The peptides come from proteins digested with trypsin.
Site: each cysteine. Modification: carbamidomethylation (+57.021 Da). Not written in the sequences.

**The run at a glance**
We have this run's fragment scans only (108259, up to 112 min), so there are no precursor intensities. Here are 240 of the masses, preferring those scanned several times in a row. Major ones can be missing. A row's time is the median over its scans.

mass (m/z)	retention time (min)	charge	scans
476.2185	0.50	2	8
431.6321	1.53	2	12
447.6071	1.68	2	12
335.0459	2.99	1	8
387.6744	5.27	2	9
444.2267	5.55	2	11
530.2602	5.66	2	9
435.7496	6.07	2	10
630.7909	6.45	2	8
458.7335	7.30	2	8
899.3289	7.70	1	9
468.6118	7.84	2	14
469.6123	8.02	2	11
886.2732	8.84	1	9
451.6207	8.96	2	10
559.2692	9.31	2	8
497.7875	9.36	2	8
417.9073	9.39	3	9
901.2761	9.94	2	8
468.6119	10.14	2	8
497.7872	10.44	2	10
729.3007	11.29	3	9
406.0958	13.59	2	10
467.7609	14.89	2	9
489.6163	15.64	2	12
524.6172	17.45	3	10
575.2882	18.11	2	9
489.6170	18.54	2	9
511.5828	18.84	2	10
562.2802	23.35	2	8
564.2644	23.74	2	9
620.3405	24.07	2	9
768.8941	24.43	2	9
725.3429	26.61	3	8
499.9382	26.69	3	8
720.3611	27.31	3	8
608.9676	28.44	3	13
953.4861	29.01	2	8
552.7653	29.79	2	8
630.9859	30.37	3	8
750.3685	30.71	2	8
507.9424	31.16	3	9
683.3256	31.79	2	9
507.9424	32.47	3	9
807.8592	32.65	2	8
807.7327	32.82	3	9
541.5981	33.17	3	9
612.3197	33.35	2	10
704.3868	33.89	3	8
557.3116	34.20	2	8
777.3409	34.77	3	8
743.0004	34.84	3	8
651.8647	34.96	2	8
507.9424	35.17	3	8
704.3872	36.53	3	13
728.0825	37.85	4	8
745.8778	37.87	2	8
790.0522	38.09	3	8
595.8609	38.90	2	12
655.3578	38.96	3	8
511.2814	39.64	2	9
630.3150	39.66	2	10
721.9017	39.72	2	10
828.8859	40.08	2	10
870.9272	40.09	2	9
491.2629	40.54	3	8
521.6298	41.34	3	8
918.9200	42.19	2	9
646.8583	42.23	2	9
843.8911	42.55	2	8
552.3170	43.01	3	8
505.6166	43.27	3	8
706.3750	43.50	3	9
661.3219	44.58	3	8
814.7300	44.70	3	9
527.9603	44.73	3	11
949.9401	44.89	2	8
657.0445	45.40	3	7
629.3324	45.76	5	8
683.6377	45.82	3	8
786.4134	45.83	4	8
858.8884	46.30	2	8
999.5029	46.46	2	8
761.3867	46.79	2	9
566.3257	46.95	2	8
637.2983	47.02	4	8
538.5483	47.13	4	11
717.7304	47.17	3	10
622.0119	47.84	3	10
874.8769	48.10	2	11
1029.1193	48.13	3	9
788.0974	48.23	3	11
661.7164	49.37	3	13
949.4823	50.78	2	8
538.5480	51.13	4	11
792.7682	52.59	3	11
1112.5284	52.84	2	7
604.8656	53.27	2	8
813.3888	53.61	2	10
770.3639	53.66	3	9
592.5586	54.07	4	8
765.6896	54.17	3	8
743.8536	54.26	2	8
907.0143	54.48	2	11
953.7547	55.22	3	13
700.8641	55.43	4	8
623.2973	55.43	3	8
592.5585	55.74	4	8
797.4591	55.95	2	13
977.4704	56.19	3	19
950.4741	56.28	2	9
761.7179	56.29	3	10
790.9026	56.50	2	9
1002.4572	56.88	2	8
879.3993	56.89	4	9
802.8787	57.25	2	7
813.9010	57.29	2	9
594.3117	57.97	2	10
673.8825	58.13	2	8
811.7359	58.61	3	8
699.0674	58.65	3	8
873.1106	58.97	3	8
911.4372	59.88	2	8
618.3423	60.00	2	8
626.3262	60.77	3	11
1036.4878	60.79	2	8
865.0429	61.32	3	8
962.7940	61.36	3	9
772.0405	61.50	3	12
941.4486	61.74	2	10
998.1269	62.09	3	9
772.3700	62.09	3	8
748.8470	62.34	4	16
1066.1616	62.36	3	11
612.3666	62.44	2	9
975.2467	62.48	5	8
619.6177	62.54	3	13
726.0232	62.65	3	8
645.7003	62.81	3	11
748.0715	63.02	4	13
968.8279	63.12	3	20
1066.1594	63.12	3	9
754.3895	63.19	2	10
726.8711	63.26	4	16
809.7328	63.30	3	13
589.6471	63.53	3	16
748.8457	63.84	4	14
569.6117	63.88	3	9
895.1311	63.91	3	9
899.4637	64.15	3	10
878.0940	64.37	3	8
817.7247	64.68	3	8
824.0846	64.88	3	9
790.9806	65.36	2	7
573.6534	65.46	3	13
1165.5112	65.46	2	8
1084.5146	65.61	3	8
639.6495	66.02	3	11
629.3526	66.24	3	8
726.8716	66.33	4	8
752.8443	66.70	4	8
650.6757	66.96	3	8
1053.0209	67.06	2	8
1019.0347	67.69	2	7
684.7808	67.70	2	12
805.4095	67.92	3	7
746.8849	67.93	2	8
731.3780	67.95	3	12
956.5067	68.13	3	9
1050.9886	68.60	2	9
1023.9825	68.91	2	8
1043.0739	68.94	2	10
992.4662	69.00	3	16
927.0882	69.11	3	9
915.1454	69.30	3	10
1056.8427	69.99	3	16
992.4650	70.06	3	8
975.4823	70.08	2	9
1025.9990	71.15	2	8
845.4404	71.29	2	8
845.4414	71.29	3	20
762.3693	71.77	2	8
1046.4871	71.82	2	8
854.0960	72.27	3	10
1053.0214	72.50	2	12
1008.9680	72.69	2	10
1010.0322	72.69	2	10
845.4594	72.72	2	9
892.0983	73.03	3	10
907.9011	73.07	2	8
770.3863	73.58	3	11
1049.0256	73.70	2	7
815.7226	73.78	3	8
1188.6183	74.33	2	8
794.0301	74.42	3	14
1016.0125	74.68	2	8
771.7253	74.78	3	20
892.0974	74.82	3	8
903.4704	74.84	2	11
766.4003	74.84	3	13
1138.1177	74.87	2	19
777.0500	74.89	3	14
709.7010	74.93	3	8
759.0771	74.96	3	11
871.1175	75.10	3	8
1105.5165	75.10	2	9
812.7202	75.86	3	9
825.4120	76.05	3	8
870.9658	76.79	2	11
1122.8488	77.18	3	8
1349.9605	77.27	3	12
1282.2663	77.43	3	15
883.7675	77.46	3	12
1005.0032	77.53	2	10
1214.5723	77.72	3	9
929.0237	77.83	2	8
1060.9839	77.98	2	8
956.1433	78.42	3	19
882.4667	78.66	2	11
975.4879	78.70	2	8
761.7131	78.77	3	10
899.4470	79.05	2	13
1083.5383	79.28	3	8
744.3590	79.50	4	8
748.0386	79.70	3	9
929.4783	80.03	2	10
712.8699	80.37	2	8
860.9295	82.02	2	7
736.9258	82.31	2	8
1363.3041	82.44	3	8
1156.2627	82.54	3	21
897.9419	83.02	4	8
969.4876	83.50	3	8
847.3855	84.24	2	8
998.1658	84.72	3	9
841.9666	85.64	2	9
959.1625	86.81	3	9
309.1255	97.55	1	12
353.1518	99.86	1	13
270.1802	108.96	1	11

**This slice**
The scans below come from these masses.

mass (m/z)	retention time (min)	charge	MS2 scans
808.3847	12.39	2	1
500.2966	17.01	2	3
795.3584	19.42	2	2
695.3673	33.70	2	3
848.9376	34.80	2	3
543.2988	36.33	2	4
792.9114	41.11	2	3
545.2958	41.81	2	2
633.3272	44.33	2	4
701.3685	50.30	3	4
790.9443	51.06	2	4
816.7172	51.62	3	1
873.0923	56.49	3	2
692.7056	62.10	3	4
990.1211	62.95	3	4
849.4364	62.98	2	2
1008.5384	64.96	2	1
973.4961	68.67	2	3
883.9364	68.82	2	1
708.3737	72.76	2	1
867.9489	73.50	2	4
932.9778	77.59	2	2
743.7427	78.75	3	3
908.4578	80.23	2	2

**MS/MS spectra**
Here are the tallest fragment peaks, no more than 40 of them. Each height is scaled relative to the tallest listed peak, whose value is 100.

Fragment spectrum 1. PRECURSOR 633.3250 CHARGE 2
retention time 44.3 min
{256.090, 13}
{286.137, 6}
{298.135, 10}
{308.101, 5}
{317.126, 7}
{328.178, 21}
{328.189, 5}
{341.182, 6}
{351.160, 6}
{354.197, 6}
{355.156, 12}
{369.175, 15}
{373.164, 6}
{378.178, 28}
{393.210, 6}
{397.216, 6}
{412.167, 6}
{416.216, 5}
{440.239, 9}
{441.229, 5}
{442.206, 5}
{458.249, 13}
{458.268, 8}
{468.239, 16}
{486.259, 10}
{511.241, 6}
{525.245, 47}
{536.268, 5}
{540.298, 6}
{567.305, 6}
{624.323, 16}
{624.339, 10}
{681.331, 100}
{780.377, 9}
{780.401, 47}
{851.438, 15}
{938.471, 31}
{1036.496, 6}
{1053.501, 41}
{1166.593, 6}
Fragment annotation:
- y3 +CAK, 378.178
- y4 +F, 525.245
- y5 +V, 624.323
- y6 +G, 681.331
- y7 +V, 780.401
- y8 +A, 851.438
- y9 +S, 938.471
- y10 +D, 1053.501
- y11 +L, 1166.593
- b3 +VLD, 328.189
- b5 +SA, 486.259
- b4-18, 397.216
- b5-18, 468.239
- b6-18, 567.305
- b7-18, 624.339
Assignment: VLDSAVGVFCAK
ID confidence: near certain
Also possible: none close

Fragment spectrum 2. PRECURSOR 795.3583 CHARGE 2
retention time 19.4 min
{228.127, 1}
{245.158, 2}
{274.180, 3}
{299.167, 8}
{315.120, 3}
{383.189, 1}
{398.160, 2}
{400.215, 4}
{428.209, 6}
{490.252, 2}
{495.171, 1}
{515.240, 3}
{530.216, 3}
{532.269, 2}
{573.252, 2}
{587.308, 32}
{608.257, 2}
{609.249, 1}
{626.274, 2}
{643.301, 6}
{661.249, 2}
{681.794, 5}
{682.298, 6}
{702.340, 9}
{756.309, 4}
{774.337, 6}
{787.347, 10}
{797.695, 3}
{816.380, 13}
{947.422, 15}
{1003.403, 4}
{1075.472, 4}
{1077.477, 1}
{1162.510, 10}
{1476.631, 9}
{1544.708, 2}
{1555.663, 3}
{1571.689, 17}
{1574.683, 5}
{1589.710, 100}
Fragment annotation:
- y2 +VR, 274.180
- y4 +ES, 490.252
- y5 +P, 587.308
- y6 +D, 702.340
- y7 +N, 816.380
- y8 +M, 947.422
- y9 +Q, 1075.472
- y10 +S, 1162.510
- y12^2 +AE, 681.794
- y13 +N, 1476.631
- b3 +INA, 299.167
- b4 +E, 428.209
- b5 +S, 515.240
- b6 +Q, 643.301
- b7 +M, 774.337
- b9 +ND, 1003.403
- y10-17^2, 573.252
- b6-17, 626.274
- a4, 400.215
- precursor, 1589.710
- y12^2 13C, 682.298
Assignment: INAESQMNDPESVR
ID confidence: near certain
Also possible: none close

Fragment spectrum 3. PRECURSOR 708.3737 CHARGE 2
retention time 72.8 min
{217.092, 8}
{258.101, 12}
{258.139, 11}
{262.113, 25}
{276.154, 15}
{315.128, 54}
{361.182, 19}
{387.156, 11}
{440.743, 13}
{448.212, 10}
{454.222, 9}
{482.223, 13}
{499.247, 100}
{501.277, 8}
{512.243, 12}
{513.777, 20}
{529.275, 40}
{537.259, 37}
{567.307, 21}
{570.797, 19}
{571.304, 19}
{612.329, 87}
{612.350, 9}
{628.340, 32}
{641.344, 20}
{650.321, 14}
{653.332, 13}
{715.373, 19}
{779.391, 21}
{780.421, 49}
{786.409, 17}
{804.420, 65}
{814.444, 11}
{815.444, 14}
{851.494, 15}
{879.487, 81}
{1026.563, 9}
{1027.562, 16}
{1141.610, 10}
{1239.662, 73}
Fragment annotation:
- y3 +VSA, 276.154
- y5 +FN, 537.259
- y8 +PAV, 804.420
- b5, 499.247
- b6 +L, 612.329
- b8 +PA, 780.421
- b9 +V, 879.487
- b10 +F, 1026.563
- b12 +NV, 1239.662
- y3-18, 258.139
- y8-18, 786.409
- y10-18, 1027.562
- b5-17, 482.223
- a9, 851.494
- int GEQ, 315.128
- int VFN, 361.182
- int FNVS, 448.212
- int PAVFN, 529.275
- int PAVFNV, 628.340
Assignment: IAGEQLPAVFNVSA
ID confidence: near certain
Also possible: none close

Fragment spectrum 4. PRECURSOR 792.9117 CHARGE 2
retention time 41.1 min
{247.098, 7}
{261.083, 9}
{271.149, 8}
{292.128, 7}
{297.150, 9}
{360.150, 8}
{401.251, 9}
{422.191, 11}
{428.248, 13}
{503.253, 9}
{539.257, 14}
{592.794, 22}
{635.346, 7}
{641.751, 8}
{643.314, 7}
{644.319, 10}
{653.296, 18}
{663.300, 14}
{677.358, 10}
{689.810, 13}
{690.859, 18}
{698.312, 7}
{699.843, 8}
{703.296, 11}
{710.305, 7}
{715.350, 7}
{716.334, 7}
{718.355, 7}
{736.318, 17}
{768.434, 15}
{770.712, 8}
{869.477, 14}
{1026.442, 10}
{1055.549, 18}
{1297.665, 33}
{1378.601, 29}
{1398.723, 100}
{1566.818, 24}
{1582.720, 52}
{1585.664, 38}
Fragment annotation:
- y7, 716.334
- b3 +GGR, 271.149
- b8, 768.434
- b9 +T, 869.477
- b11 +GE, 1055.549
- b12^2 +E, 592.794
- b13 +L, 1297.665
- b14 +T, 1398.723
- b14-18^2, 690.859
Assignment: GGRPSSIITGEELTPA
ID confidence: very likely
Also possible: none close

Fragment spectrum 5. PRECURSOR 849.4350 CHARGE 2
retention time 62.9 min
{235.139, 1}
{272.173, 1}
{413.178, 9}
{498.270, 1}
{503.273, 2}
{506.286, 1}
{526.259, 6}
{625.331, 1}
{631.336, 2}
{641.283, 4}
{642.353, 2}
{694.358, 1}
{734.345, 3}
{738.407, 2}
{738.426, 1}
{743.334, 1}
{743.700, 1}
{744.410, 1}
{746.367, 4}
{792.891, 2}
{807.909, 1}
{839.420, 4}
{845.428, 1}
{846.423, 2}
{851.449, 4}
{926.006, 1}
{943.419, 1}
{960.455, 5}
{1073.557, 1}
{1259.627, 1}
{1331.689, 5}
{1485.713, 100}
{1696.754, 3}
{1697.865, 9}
Fragment annotation:
- y4, 503.273
- y5 +Q, 631.336
- y6 +D, 746.367
- y7 +V, 845.428
- y8 +D, 960.455
- y9 +I, 1073.557
- y10 +W, 1259.627
- y12 +PE, 1485.713
- y13^2 +V, 792.891
- b5, 625.331
- b6 +I, 738.426
- y8-17, 943.419
- y12-18^2, 734.345
- precursor, 1697.865
- int PEW, 413.178
- int PEWI, 526.259
Assignment: LVPEWIDVDQENLK
ID confidence: near certain
Also possible: none close

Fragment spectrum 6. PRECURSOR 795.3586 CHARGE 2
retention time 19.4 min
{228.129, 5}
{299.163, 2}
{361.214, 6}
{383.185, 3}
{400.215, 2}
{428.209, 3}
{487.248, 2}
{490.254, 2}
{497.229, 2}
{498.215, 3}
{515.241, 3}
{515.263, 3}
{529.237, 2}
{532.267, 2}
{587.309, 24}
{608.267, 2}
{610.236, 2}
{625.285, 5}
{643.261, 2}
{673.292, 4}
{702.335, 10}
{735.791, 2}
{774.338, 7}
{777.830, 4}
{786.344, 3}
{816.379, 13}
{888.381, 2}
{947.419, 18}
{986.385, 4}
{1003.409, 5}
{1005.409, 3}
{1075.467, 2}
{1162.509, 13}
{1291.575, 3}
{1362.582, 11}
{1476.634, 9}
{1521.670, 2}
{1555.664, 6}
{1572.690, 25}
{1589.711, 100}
The same precursor as scan 2 and at about the same time. Recurring here: that scan's y4, y5, y6, y7, y8, y9, y10 and y13.
Fragment annotation:
- y3 +SVR, 361.214
- y4 +E, 490.254
- y5 +P, 587.309
- y6 +D, 702.335
- y7 +N, 816.379
- y8 +M, 947.419
- y9 +Q, 1075.467
- y10 +S, 1162.509
- y12 +AE, 1362.582
- y13 +N, 1476.634
- b2 +IN, 228.129
- b3 +A, 299.163
- b4 +E, 428.209
- b5 +S, 515.241
- b7 +QM, 774.338
- b8 +N, 888.381
- b9 +D, 1003.409
- y9-18^2, 529.237
- y12-17^2, 673.292
- b5-18, 497.229
- b5-17, 498.215
- b6-18, 625.285
- b9-17, 986.385
- a4, 400.215
- a5, 487.248
- precursor-18^2, 786.344
- precursor, 1589.711
Assignment: INAESQMNDPESVR
ID confidence: near certain
Also possible: none close

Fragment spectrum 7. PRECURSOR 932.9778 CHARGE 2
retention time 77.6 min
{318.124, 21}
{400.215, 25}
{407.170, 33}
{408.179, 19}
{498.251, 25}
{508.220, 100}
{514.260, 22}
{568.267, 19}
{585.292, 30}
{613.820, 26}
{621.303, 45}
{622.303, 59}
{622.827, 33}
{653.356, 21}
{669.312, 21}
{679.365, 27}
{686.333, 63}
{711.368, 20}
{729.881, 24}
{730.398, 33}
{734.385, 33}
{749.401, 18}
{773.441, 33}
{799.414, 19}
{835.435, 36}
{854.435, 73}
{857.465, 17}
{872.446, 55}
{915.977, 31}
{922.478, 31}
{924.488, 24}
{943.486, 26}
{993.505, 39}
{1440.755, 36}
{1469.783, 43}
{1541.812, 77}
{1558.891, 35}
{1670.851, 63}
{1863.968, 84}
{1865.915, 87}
Fragment annotation:
- y4, 407.170
- y5 +T, 508.220
- y6 +L, 621.303
- y7 +L, 734.385
- y8 +T, 835.435
- y9 +S, 922.478
- y10 +A, 993.505
- b4, 400.215
- b5 +N, 514.260
- b6 +A, 585.292
- b7 +T, 686.333
- b9 +SV, 872.446
- b10 +A, 943.486
- b6-17, 568.267
- b7-17, 669.312
- b9-18, 854.435
- b15-18, 1440.755
- b16-18, 1541.812
- b17-18, 1670.851
- int TES, 318.124
Assignment: SALQNATSVASTLLTTESA
ID confidence: near certain
Also possible: none close

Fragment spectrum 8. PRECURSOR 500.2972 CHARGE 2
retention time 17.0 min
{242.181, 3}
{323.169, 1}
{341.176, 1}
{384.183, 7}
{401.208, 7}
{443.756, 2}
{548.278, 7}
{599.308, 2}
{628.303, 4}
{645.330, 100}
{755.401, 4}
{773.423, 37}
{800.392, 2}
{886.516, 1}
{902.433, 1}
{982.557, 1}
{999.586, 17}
Fragment annotation:
- y3 +PER, 401.208
- y4 +F, 548.278
- y5 +P, 645.330
- y5^2, 323.169
- y6 +K, 773.423
- y7 +I, 886.516
- y7^2, 443.756
- y3-17, 384.183
- y5-17, 628.303
- precursor, 999.586
Assignment: LIKPFPER
ID confidence: near certain
Also possible: none close

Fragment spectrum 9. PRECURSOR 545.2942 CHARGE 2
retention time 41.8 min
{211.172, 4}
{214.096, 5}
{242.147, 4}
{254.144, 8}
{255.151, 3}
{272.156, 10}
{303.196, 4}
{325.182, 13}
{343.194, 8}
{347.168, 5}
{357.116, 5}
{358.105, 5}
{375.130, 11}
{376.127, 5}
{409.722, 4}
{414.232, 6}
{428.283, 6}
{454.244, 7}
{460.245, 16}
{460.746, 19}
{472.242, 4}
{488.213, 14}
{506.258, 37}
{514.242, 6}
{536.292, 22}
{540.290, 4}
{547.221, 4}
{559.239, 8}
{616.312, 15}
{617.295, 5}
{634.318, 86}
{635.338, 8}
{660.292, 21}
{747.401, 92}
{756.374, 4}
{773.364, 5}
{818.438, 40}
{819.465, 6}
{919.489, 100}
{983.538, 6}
Fragment annotation:
- y4, 506.258
- y5 +Q, 634.318
- y6 +I, 747.401
- y7 +A, 818.438
- y7^2, 409.722
- y8 +T, 919.489
- y8^2, 460.245
- b3 +GIT, 272.156
- b4 +A, 343.194
- y5-18, 616.312
- y5-17, 617.295
- b3-18, 254.144
- b4-18, 325.182
- precursor-18^2, 536.292
- int IQ, 242.147
- int QMD, 375.130
- int TAIQ, 414.232
- int IQMD, 488.213
- y8^2 13C, 460.746
Assignment: GITAIQMDIK
ID confidence: very likely
Also possible: GITALQMDIK (long shot)

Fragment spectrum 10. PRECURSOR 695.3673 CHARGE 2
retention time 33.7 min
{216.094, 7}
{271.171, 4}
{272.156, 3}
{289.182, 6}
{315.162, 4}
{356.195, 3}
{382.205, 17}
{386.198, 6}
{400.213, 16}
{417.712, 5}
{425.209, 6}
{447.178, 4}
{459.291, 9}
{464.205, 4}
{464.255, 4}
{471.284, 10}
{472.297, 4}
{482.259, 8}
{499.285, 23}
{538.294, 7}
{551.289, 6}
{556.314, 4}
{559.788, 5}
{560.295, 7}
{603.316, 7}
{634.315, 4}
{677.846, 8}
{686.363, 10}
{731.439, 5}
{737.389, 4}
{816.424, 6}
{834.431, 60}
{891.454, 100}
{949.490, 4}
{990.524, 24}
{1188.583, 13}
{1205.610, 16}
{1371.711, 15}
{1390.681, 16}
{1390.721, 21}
Fragment annotation:
- y4, 459.291
- y6 +YD, 737.389
- y7 +P, 834.431
- y8 +G, 891.454
- y9 +V, 990.524
- y10^2 +Q, 559.788
- y11 +S, 1205.610
- y11^2, 603.316
- b3 +ALS, 272.156
- b4 +Q, 400.213
- b5 +V, 499.285
- b6 +G, 556.314
- b8 +PY, 816.424
- y10-17^2, 551.289
- y11-17, 1188.583
- b4-18, 382.205
- b5-17, 482.259
- b6-18, 538.294
- precursor-18^2, 686.363
- y10^2 13C, 560.295
Assignment: ALSQVGPYDAQLK
ID confidence: near certain
Also possible: none close

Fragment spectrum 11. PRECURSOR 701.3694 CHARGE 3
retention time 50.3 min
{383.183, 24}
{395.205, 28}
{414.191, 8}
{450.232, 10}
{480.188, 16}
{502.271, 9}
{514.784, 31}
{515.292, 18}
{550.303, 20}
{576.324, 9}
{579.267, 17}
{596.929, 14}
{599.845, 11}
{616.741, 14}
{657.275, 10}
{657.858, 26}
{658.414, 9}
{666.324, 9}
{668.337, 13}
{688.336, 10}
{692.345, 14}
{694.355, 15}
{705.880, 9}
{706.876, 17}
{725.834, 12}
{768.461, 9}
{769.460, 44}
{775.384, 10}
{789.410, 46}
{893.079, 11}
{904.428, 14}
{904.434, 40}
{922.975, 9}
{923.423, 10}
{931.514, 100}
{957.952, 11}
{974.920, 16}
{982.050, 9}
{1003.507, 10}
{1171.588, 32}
Fragment annotation:
- y4, 450.232
- y5 +E, 579.267
- y6 +L, 692.345
- y7 +P, 789.410
- y7^2, 395.205
- y8 +D, 904.434
- y9 +V, 1003.507
- y11 +PA, 1171.588
- b7, 768.461
- b8 +Y, 931.514
- b9^2 +P, 514.784
- b10^2 +A, 550.303
- b11^2 +V, 599.845
- b13^2 +DP, 705.880
Assignment: KIVEQGIYPAVDPLESTSR
ID confidence: near certain
Also possible: none close

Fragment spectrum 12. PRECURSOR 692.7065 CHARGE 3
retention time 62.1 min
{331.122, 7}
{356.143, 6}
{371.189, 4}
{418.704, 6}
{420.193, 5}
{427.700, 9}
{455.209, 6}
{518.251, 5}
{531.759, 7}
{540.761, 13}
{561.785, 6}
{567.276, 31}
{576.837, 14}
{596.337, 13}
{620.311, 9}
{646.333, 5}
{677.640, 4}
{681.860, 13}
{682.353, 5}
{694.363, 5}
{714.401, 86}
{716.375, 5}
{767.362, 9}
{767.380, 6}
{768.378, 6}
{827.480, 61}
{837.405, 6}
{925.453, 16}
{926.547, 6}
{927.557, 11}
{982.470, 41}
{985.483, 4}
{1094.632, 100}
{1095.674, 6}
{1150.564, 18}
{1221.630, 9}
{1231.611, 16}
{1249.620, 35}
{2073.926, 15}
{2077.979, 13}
Fragment annotation:
- y6, 714.401
- y7 +L, 827.480
- y8 +V, 926.547
- y10 +PA, 1094.632
- b5, 620.311
- b6 +F, 767.380
- b8 +SA, 925.453
- b9 +G, 982.470
- b11 +PA, 1150.564
- b12 +V, 1249.620
- b13^2 +L, 681.860
- b7-17, 837.405
- b7-18^2, 418.704
- b10-17^2, 531.759
- b11-17^2, 567.276
- b12-18, 1231.611
- a12, 1221.630
- int PEE, 356.143
- int PEEV, 455.209
Assignment: SRVYNFSAGPAVLPEEVLK
ID confidence: very likely
Also possible: none close

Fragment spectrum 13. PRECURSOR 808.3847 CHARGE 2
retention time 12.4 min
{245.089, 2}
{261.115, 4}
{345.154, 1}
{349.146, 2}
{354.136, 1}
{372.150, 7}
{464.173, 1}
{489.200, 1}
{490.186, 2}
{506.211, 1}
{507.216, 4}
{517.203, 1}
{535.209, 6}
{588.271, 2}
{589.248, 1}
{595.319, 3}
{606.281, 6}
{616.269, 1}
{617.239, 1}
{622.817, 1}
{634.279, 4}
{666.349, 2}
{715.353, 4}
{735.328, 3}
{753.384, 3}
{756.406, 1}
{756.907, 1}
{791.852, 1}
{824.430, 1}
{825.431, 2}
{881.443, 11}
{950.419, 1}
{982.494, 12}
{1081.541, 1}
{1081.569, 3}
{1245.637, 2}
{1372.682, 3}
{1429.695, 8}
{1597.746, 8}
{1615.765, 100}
Fragment annotation:
- y4, 595.319
- y5 +A, 666.349
- y6 +S, 753.384
- y7 +A, 824.430
- y8 +G, 881.443
- y9 +T, 982.494
- y10 +V, 1081.569
- y11^2 +Y, 622.817
- y12 +Q, 1372.682
- y13 +G, 1429.695
- y13^2, 715.353
- b4, 372.150
- b5 +Y, 535.209
- b6 +V, 634.279
- b7 +T, 735.328
- b10 +GAS, 950.419
- b4-18, 354.136
- b5-18, 517.203
- b6-18, 616.269
- a5, 507.216
- precursor, 1615.765
- int DGQY, 464.173
Assignment: ADGQYVTGASAYEKR
ID confidence: near certain
Also possible: none close

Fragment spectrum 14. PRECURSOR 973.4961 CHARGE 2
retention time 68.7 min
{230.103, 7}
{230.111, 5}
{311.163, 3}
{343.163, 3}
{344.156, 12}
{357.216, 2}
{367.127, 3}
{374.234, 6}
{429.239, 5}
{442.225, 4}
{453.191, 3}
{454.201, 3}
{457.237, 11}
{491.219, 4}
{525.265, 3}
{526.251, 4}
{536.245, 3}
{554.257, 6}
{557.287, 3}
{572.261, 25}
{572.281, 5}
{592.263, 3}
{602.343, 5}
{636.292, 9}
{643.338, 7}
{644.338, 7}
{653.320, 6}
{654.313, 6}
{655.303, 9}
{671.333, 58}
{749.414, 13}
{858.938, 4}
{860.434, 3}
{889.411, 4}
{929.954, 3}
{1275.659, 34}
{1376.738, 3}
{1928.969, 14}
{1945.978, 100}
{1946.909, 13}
Fragment annotation:
- y3 +QVK, 374.234
- y5 +DI, 602.343
- y6 +F, 749.414
- y11, 1275.659
- y15^2, 858.938
- b2 +TQ, 230.111
- b3 +N, 344.156
- b4 +L, 457.237
- b5 +D, 572.261
- b6 +V, 671.333
- y3-17, 357.216
- b5-18, 554.257
- b6-18, 653.320
- b6-17, 654.313
- a4, 429.239
- a6, 643.338
- precursor, 1945.978
- int NLDV, 442.225
Assignment: TQNLDVPDNSIFDIQVK
ID confidence: near certain
Also possible: none close

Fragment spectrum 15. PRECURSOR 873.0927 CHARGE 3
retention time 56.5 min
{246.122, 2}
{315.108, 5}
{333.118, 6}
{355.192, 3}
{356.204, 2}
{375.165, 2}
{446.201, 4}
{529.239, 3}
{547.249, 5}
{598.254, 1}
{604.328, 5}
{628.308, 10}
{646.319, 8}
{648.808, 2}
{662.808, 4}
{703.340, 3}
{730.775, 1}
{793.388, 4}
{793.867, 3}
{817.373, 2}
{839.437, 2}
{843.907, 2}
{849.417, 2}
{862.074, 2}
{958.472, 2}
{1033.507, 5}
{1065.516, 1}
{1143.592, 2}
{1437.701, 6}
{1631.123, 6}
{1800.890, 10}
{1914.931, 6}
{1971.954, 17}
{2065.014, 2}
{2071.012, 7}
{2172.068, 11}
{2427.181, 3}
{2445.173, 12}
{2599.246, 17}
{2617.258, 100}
Fragment annotation:
- y6, 604.328
- y10, 1033.507
- y16, 1800.890
- y17 +N, 1914.931
- y18 +G, 1971.954
- y19 +V, 2071.012
- y20 +T, 2172.068
- y22 +CL, 2445.173
- y23^3 +T, 849.417
- b3 +ATC, 333.118
- b4 +L, 446.201
- b5 +T, 547.249
- b6 +V, 646.319
- b7 +G, 703.340
- b8 +N, 817.373
- b12^2, 662.808
- b13 +I, 1437.701
- y15-17^2, 843.907
- y22-18, 2427.181
- b3-18, 315.108
- b5-18, 529.239
- b6-18, 628.308
- precursor, 2617.258
- int TCL, 375.165
Assignment: ATCLTVGNPHCIIFTDNVSAEAVK
ID confidence: very likely
Also possible: none close

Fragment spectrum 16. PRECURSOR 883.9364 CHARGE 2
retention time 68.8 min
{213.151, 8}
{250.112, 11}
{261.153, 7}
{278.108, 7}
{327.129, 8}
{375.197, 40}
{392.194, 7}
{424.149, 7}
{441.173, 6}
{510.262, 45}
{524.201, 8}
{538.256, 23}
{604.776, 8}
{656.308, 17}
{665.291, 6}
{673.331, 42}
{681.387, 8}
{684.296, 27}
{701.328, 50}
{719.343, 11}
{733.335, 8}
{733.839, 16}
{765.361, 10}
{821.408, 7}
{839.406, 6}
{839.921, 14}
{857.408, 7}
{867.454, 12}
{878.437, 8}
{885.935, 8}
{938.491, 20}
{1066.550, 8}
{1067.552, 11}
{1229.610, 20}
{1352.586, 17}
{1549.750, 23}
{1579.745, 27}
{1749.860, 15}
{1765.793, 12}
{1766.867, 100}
Fragment annotation:
- y6, 681.387
- y8 +DA, 867.454
- y9 +A, 938.491
- y11 +GA, 1066.550
- y12 +Y, 1229.610
- b3 +LFN, 375.197
- b4 +Y, 538.256
- b5 +Y, 701.328
- b12, 1352.586
- b13^2 +I, 733.335
- b15^2 +IV, 839.406
- b5-17, 684.296
- a5, 673.331
- precursor, 1766.867
- int NYY, 441.173
Assignment: LFNYYGAADAEHIIVA
ID confidence: near certain
Also possible: none close

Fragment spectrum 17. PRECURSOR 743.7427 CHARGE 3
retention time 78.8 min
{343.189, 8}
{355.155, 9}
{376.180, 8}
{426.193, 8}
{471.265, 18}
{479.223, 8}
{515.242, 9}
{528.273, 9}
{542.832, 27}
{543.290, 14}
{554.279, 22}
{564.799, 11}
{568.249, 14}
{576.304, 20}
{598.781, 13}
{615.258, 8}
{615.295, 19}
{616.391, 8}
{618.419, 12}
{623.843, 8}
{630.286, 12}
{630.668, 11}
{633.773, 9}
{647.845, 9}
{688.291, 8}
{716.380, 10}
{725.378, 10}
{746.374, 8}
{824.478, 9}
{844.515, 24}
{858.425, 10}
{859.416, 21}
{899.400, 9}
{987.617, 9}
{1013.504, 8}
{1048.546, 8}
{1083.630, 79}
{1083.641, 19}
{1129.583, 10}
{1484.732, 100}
Fragment annotation: none made
Assignment: not identified

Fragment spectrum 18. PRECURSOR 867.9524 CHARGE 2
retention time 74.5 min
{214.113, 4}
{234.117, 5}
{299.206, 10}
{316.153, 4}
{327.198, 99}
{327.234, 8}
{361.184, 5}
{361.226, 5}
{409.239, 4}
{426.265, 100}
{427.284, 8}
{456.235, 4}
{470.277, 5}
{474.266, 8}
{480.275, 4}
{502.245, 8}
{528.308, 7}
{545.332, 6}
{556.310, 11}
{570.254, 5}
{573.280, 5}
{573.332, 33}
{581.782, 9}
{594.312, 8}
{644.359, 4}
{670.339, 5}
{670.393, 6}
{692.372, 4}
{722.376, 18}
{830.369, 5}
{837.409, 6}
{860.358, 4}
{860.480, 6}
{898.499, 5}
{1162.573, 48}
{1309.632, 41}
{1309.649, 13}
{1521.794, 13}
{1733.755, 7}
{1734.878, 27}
Fragment annotation:
- y4, 480.275
- y5 +N, 594.312
- y7 +AG, 722.376
- y8 +D, 837.409
- y11 +PDL, 1162.573
- y11^2, 581.782
- y12 +F, 1309.649
- y14 +LV, 1521.794
- b2 +NV, 214.113
- b3 +L, 327.198
- b4 +V, 426.265
- b5 +F, 573.332
- b6 +P, 670.393
- b8 +DL, 898.499
- y11-17^2, 573.280
- b4-17, 409.239
- b5-17, 556.310
- a3, 299.206
Assignment: NVLVFPDLDAGNIGYK
ID confidence: near certain
Also possible: none close

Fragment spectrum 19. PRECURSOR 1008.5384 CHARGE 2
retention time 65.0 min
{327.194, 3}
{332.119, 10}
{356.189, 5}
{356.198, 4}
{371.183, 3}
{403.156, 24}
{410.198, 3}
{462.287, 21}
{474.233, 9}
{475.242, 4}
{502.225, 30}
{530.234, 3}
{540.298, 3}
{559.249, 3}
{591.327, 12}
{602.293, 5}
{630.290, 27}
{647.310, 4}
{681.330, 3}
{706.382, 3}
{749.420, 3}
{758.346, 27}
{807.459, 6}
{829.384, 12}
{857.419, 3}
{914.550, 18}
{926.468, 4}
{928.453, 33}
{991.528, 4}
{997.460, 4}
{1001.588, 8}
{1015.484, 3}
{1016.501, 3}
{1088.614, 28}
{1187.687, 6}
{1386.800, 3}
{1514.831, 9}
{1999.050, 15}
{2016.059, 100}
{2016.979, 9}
Fragment annotation:
- y4, 462.287
- y5 +E, 591.327
- y8 +PLL, 914.550
- y9 +S, 1001.588
- y10 +S, 1088.614
- y11 +V, 1187.687
- y13 +QA, 1386.800
- y14 +Q, 1514.831
- y15^2 +V, 807.459
- b5, 502.225
- b6 +Q, 630.290
- b7 +Q, 758.346
- b8 +A, 829.384
- b9 +V, 928.453
- b10 +S, 1015.484
- y14-17^2, 749.420
- b10-18, 997.460
- a5, 474.233
- a6, 602.293
- precursor, 2016.059
- int VQQ, 356.189
Assignment: AMEAVQQAVSSPLLETTIK
ID confidence: near certain
Also possible: none close

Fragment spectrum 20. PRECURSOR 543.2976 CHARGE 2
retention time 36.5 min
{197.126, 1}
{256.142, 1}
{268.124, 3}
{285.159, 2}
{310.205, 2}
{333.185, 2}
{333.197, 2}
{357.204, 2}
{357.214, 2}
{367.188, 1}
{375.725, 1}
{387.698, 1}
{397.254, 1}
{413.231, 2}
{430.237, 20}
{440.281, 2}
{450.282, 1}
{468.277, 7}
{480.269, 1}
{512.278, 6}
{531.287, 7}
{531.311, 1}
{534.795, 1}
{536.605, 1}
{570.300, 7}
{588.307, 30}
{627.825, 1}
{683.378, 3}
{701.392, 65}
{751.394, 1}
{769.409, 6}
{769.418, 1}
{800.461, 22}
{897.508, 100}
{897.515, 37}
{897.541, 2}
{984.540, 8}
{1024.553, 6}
Fragment annotation:
- y2 +WK, 333.185
- y3 +P, 430.237
- y4 +T, 531.287
- y5 +G, 588.307
- y6 +I, 701.392
- y7 +V, 800.461
- y8 +P, 897.515
- y9 +S, 984.540
- y5-18, 570.300
- y6-18, 683.378
- b3-18, 268.124
- b4-18, 367.188
- b5-18, 480.269
- int PV, 197.126
- int PVIGT, 468.277
Assignment: TSPVIGTPWK
ID confidence: near certain
Also possible: none close

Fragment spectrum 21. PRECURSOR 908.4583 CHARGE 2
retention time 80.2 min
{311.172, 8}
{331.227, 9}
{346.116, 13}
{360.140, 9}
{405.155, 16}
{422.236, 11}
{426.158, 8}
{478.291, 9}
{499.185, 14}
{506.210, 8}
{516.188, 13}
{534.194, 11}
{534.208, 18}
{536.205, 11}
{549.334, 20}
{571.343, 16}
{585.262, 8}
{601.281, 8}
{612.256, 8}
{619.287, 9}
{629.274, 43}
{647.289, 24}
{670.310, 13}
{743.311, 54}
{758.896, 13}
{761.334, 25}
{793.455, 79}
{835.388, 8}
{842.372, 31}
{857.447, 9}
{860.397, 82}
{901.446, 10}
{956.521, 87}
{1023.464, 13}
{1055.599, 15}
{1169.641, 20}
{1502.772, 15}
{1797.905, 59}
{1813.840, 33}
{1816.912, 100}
Fragment annotation:
- y5, 549.334
- y7 +PF, 793.455
- y8 +Y, 956.521
- y9 +V, 1055.599
- y10 +N, 1169.641
- b5, 534.208
- b6 +L, 647.289
- b7 +N, 761.334
- b8 +V, 860.397
- b9 +Y, 1023.464
- b5-18, 516.188
- b6-18, 629.274
- b7-18, 743.311
- a5, 506.210
- int EET, 360.140
Assignment: SSEETLNVYPFAFALK
ID confidence: very likely
Also possible: none close

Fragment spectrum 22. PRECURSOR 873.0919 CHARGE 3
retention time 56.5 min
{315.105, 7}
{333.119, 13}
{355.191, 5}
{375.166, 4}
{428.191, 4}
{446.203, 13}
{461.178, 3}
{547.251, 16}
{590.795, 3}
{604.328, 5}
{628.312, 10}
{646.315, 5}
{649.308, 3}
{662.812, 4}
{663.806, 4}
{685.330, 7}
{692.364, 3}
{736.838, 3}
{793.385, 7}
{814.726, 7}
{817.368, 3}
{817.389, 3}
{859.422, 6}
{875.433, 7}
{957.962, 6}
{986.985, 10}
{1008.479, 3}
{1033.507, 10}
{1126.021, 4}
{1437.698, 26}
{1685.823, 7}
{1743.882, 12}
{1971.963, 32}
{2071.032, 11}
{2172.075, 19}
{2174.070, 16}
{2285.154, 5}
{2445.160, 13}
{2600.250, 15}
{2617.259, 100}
Same precursor as scan 15 and at about the same time. Recurring here: scan 15's b12^2, b13, y6, y10, y18, y19, y20 and y22.
Fragment annotation:
- y6, 604.328
- y10, 1033.507
- y11^2 +F, 590.795
- y18, 1971.963
- y19 +V, 2071.032
- y20 +T, 2172.075
- y21 +L, 2285.154
- y22 +C, 2445.160
- b3 +ATC, 333.119
- b4 +L, 446.203
- b5 +T, 547.251
- b6 +V, 646.315
- b8 +GN, 817.389
- b12^2, 662.812
- b13 +I, 1437.698
- b15 +FT, 1685.823
- b17^2 +DN, 957.962
- b4-18, 428.191
- b6-18, 628.312
- b7-18, 685.330
- precursor, 2617.259
- int TCL, 375.166
Assignment: ATCLTVGNPHCIIFTDNVSAEAVK
ID confidence: near certain
Also possible: none close

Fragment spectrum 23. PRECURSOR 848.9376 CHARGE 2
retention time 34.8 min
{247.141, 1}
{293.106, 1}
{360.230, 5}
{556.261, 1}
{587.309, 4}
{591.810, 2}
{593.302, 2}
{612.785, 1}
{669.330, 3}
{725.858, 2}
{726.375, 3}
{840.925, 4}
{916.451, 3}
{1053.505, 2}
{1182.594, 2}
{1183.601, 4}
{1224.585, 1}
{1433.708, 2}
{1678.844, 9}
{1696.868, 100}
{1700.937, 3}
Fragment annotation: none made
Assignment: no confident match

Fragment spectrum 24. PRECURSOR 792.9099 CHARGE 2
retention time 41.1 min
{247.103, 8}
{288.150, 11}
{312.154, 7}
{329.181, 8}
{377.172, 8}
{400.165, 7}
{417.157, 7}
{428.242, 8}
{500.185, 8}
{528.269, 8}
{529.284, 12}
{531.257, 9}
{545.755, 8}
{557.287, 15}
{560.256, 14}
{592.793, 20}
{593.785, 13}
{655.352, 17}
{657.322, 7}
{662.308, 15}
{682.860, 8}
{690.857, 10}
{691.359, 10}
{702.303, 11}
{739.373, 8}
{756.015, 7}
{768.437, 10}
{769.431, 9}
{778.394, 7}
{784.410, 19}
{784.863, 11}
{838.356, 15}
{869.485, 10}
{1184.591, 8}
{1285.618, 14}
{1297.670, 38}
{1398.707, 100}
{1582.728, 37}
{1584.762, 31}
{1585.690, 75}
Same precursor as scan 4 and at about the same time. Shared peaks include scan 4's b8, b9, b12^2, b13 and b14.
Fragment annotation:
- y3 +TPA, 288.150
- b7, 655.352
- b8 +I, 768.437
- b9 +T, 869.485
- b11^2 +GE, 528.269
- b12 +E, 1184.591
- b12^2, 592.793
- b13 +L, 1297.670
- b14 +T, 1398.707
- b14-18^2, 690.857
- b14-17^2, 691.359
- b15-18^2, 739.373
- precursor-17^2, 784.410
- int TGEE, 417.157
Assignment: GGRPSSIITGEELTPA
ID confidence: very likely
Also possible: none close

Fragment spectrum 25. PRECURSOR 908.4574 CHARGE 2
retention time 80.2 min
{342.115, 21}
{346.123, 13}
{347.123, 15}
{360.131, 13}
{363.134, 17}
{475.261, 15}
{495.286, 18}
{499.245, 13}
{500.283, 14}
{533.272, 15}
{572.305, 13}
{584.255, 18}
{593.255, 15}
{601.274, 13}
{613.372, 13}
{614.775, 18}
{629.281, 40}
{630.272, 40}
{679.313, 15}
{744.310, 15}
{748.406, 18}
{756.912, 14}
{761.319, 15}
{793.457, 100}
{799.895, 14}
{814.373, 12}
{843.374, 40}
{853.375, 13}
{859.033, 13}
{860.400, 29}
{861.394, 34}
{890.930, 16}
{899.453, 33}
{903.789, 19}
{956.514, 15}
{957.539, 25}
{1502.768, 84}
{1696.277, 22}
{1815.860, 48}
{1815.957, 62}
Same precursor as scan 21 and at about the same time. Shared peaks include scan 21's b7, b8, y7 and y8.
Fragment annotation:
- y7, 793.457
- y8 +Y, 956.514
- y13^2, 756.912
- b7, 761.319
- b8 +V, 860.400
- y13-17^2, 748.406
- b6-18, 629.281
- b7-17, 744.310
- b8-17, 843.374
- precursor-18^2, 899.453
- int SEE, 346.123
Assignment: SSEETLNVYPFAFALK
ID confidence: very likely
Also possible: none close

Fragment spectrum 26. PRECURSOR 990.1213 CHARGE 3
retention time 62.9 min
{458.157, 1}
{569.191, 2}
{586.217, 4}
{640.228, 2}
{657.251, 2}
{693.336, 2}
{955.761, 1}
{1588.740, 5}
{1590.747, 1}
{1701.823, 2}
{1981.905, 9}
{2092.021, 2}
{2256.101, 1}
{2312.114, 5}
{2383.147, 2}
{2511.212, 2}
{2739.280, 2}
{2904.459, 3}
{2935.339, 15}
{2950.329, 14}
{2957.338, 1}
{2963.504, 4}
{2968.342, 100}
Fragment annotation:
- y6, 693.336
- y14, 1588.740
- y15 +I, 1701.823
- y18 +YNL, 2092.021
- y20 +GY, 2312.114
- y21 +A, 2383.147
- y22 +Q, 2511.212
- y24 +NN, 2739.280
- b4, 458.157
- b5 +Q, 586.217
- b6 +A, 657.251
- b5-17, 569.191
- b6-17, 640.228
- precursor, 2968.342
Assignment: NDNNQAGYYNLIYDNGGYIISDDKTK
ID confidence: very likely
Also possible: none close

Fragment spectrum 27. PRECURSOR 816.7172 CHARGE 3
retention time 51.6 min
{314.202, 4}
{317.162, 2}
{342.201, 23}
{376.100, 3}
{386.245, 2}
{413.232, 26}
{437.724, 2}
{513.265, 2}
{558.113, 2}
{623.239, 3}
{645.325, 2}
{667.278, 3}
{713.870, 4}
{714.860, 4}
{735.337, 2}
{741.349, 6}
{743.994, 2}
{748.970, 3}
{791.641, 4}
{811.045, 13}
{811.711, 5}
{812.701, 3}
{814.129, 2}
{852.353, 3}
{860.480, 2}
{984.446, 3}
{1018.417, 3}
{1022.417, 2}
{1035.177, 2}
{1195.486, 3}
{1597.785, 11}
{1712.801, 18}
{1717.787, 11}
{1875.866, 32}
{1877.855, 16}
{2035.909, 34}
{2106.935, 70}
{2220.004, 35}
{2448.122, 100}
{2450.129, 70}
Fragment annotation:
- y13^2, 713.870
- y15 +GN, 1597.785
- y16 +D, 1712.801
- y17 +Y, 1875.866
- y18 +C, 2035.909
- y19 +A, 2106.935
- y20 +I, 2220.004
- b3 +DLI, 342.201
- b4 +A, 413.232
- b9, 1022.417
- a3, 314.202
- precursor-17^3, 811.045
- precursor, 2448.122
Assignment: DLIACYDGNGSNFGTHPQNVLR
ID confidence: very likely
Also possible: none close

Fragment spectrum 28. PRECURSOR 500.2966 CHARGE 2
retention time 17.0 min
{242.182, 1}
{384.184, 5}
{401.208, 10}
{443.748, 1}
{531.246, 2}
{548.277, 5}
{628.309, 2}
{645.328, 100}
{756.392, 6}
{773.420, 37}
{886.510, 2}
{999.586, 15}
The same precursor as scan 8 and at about the same time. Recurring here: scan 8's y3, y4, y5, y6 and y7.
Fragment annotation:
- y3 +PER, 401.208
- y4 +F, 548.277
- y5 +P, 645.328
- y6 +K, 773.420
- y7 +I, 886.510
- y3-17, 384.184
- y4-17, 531.246
- y5-17, 628.309
- y6-17, 756.392
- precursor, 999.586
- int IK, 242.182
Assignment: LIKPFPER
ID confidence: near certain
Also possible: none close

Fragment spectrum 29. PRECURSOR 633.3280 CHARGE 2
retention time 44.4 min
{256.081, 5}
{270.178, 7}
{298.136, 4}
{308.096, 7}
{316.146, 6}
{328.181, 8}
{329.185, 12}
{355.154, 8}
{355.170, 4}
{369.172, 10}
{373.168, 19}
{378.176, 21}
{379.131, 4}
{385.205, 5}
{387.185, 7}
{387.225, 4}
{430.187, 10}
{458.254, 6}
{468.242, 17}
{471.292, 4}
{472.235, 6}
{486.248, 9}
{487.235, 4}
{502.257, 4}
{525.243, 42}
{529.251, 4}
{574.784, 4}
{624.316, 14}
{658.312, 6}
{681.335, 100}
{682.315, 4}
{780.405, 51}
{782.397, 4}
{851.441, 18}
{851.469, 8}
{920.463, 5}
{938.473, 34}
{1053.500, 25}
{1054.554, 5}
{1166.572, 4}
Same precursor as scan 1 and at about the same time. Shared peaks include scan 1's y4, y5, y6, y7, y8, y9, y10 and y11.
Fragment annotation:
- y3 +CAK, 378.176
- y4 +F, 525.243
- y5 +V, 624.316
- y6 +G, 681.335
- y7 +V, 780.405
- y8 +A, 851.441
- y9 +S, 938.473
- y10 +D, 1053.500
- y11 +L, 1166.572
- b3 +VLD, 328.181
- b5 +SA, 486.248
- y9-18, 920.463
- y11-18^2, 574.784
- b5-18, 468.242
- int LDS-18, 298.136
- int LDS, 316.146
- int DSAV, 373.168
- int LDSA, 387.185
Assignment: VLDSAVGVFCAK
ID confidence: near certain
Also possible: none close

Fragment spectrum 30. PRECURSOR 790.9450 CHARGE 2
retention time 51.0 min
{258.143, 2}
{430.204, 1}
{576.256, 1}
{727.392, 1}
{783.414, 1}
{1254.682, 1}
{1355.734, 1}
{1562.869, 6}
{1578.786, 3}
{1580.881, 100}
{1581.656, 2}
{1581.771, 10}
Fragment annotation:
- y11, 1254.682
- y12 +T, 1355.734
- y2-17, 258.143
- precursor, 1580.881
Assignment: KPTPEGDLEILLQK
ID confidence: toss-up
Also possible: none close

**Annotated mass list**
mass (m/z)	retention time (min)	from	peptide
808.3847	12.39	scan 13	ADGQYVTGASAYEKR
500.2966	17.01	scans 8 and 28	LIKPFPER
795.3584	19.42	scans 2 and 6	INAESQMNDPESVR
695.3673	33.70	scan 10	ALSQVGPYDAQLK
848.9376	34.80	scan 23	not assigned
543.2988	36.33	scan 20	TSPVIGTPWK
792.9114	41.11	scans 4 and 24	GGRPSSIITGEELTPA
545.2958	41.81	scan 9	GITAIQMDIK
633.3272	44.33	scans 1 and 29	VLDSAVGVFCAK
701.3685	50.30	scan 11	KIVEQGIYPAVDPLESTSR
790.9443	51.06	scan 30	KPTPEGDLEILLQK (uncertain)
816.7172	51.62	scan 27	DLIACYDGNGSNFGTHPQNVLR
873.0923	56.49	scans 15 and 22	ATCLTVGNPHCIIFTDNVSAEAVK
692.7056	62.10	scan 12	SRVYNFSAGPAVLPEEVLK
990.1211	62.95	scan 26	NDNNQAGYYNLIYDNGGYIISDDKTK
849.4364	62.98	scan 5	LVPEWIDVDQENLK
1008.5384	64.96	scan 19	AMEAVQQAVSSPLLETTIK
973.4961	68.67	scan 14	TQNLDVPDNSIFDIQVK
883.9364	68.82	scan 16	LFNYYGAADAEHIIVA
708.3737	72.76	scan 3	IAGEQLPAVFNVSA
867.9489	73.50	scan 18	NVLVFPDLDAGNIGYK
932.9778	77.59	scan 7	SALQNATSVASTLLTTESA
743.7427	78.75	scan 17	not assigned
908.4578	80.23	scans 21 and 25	SSEETLNVYPFAFALK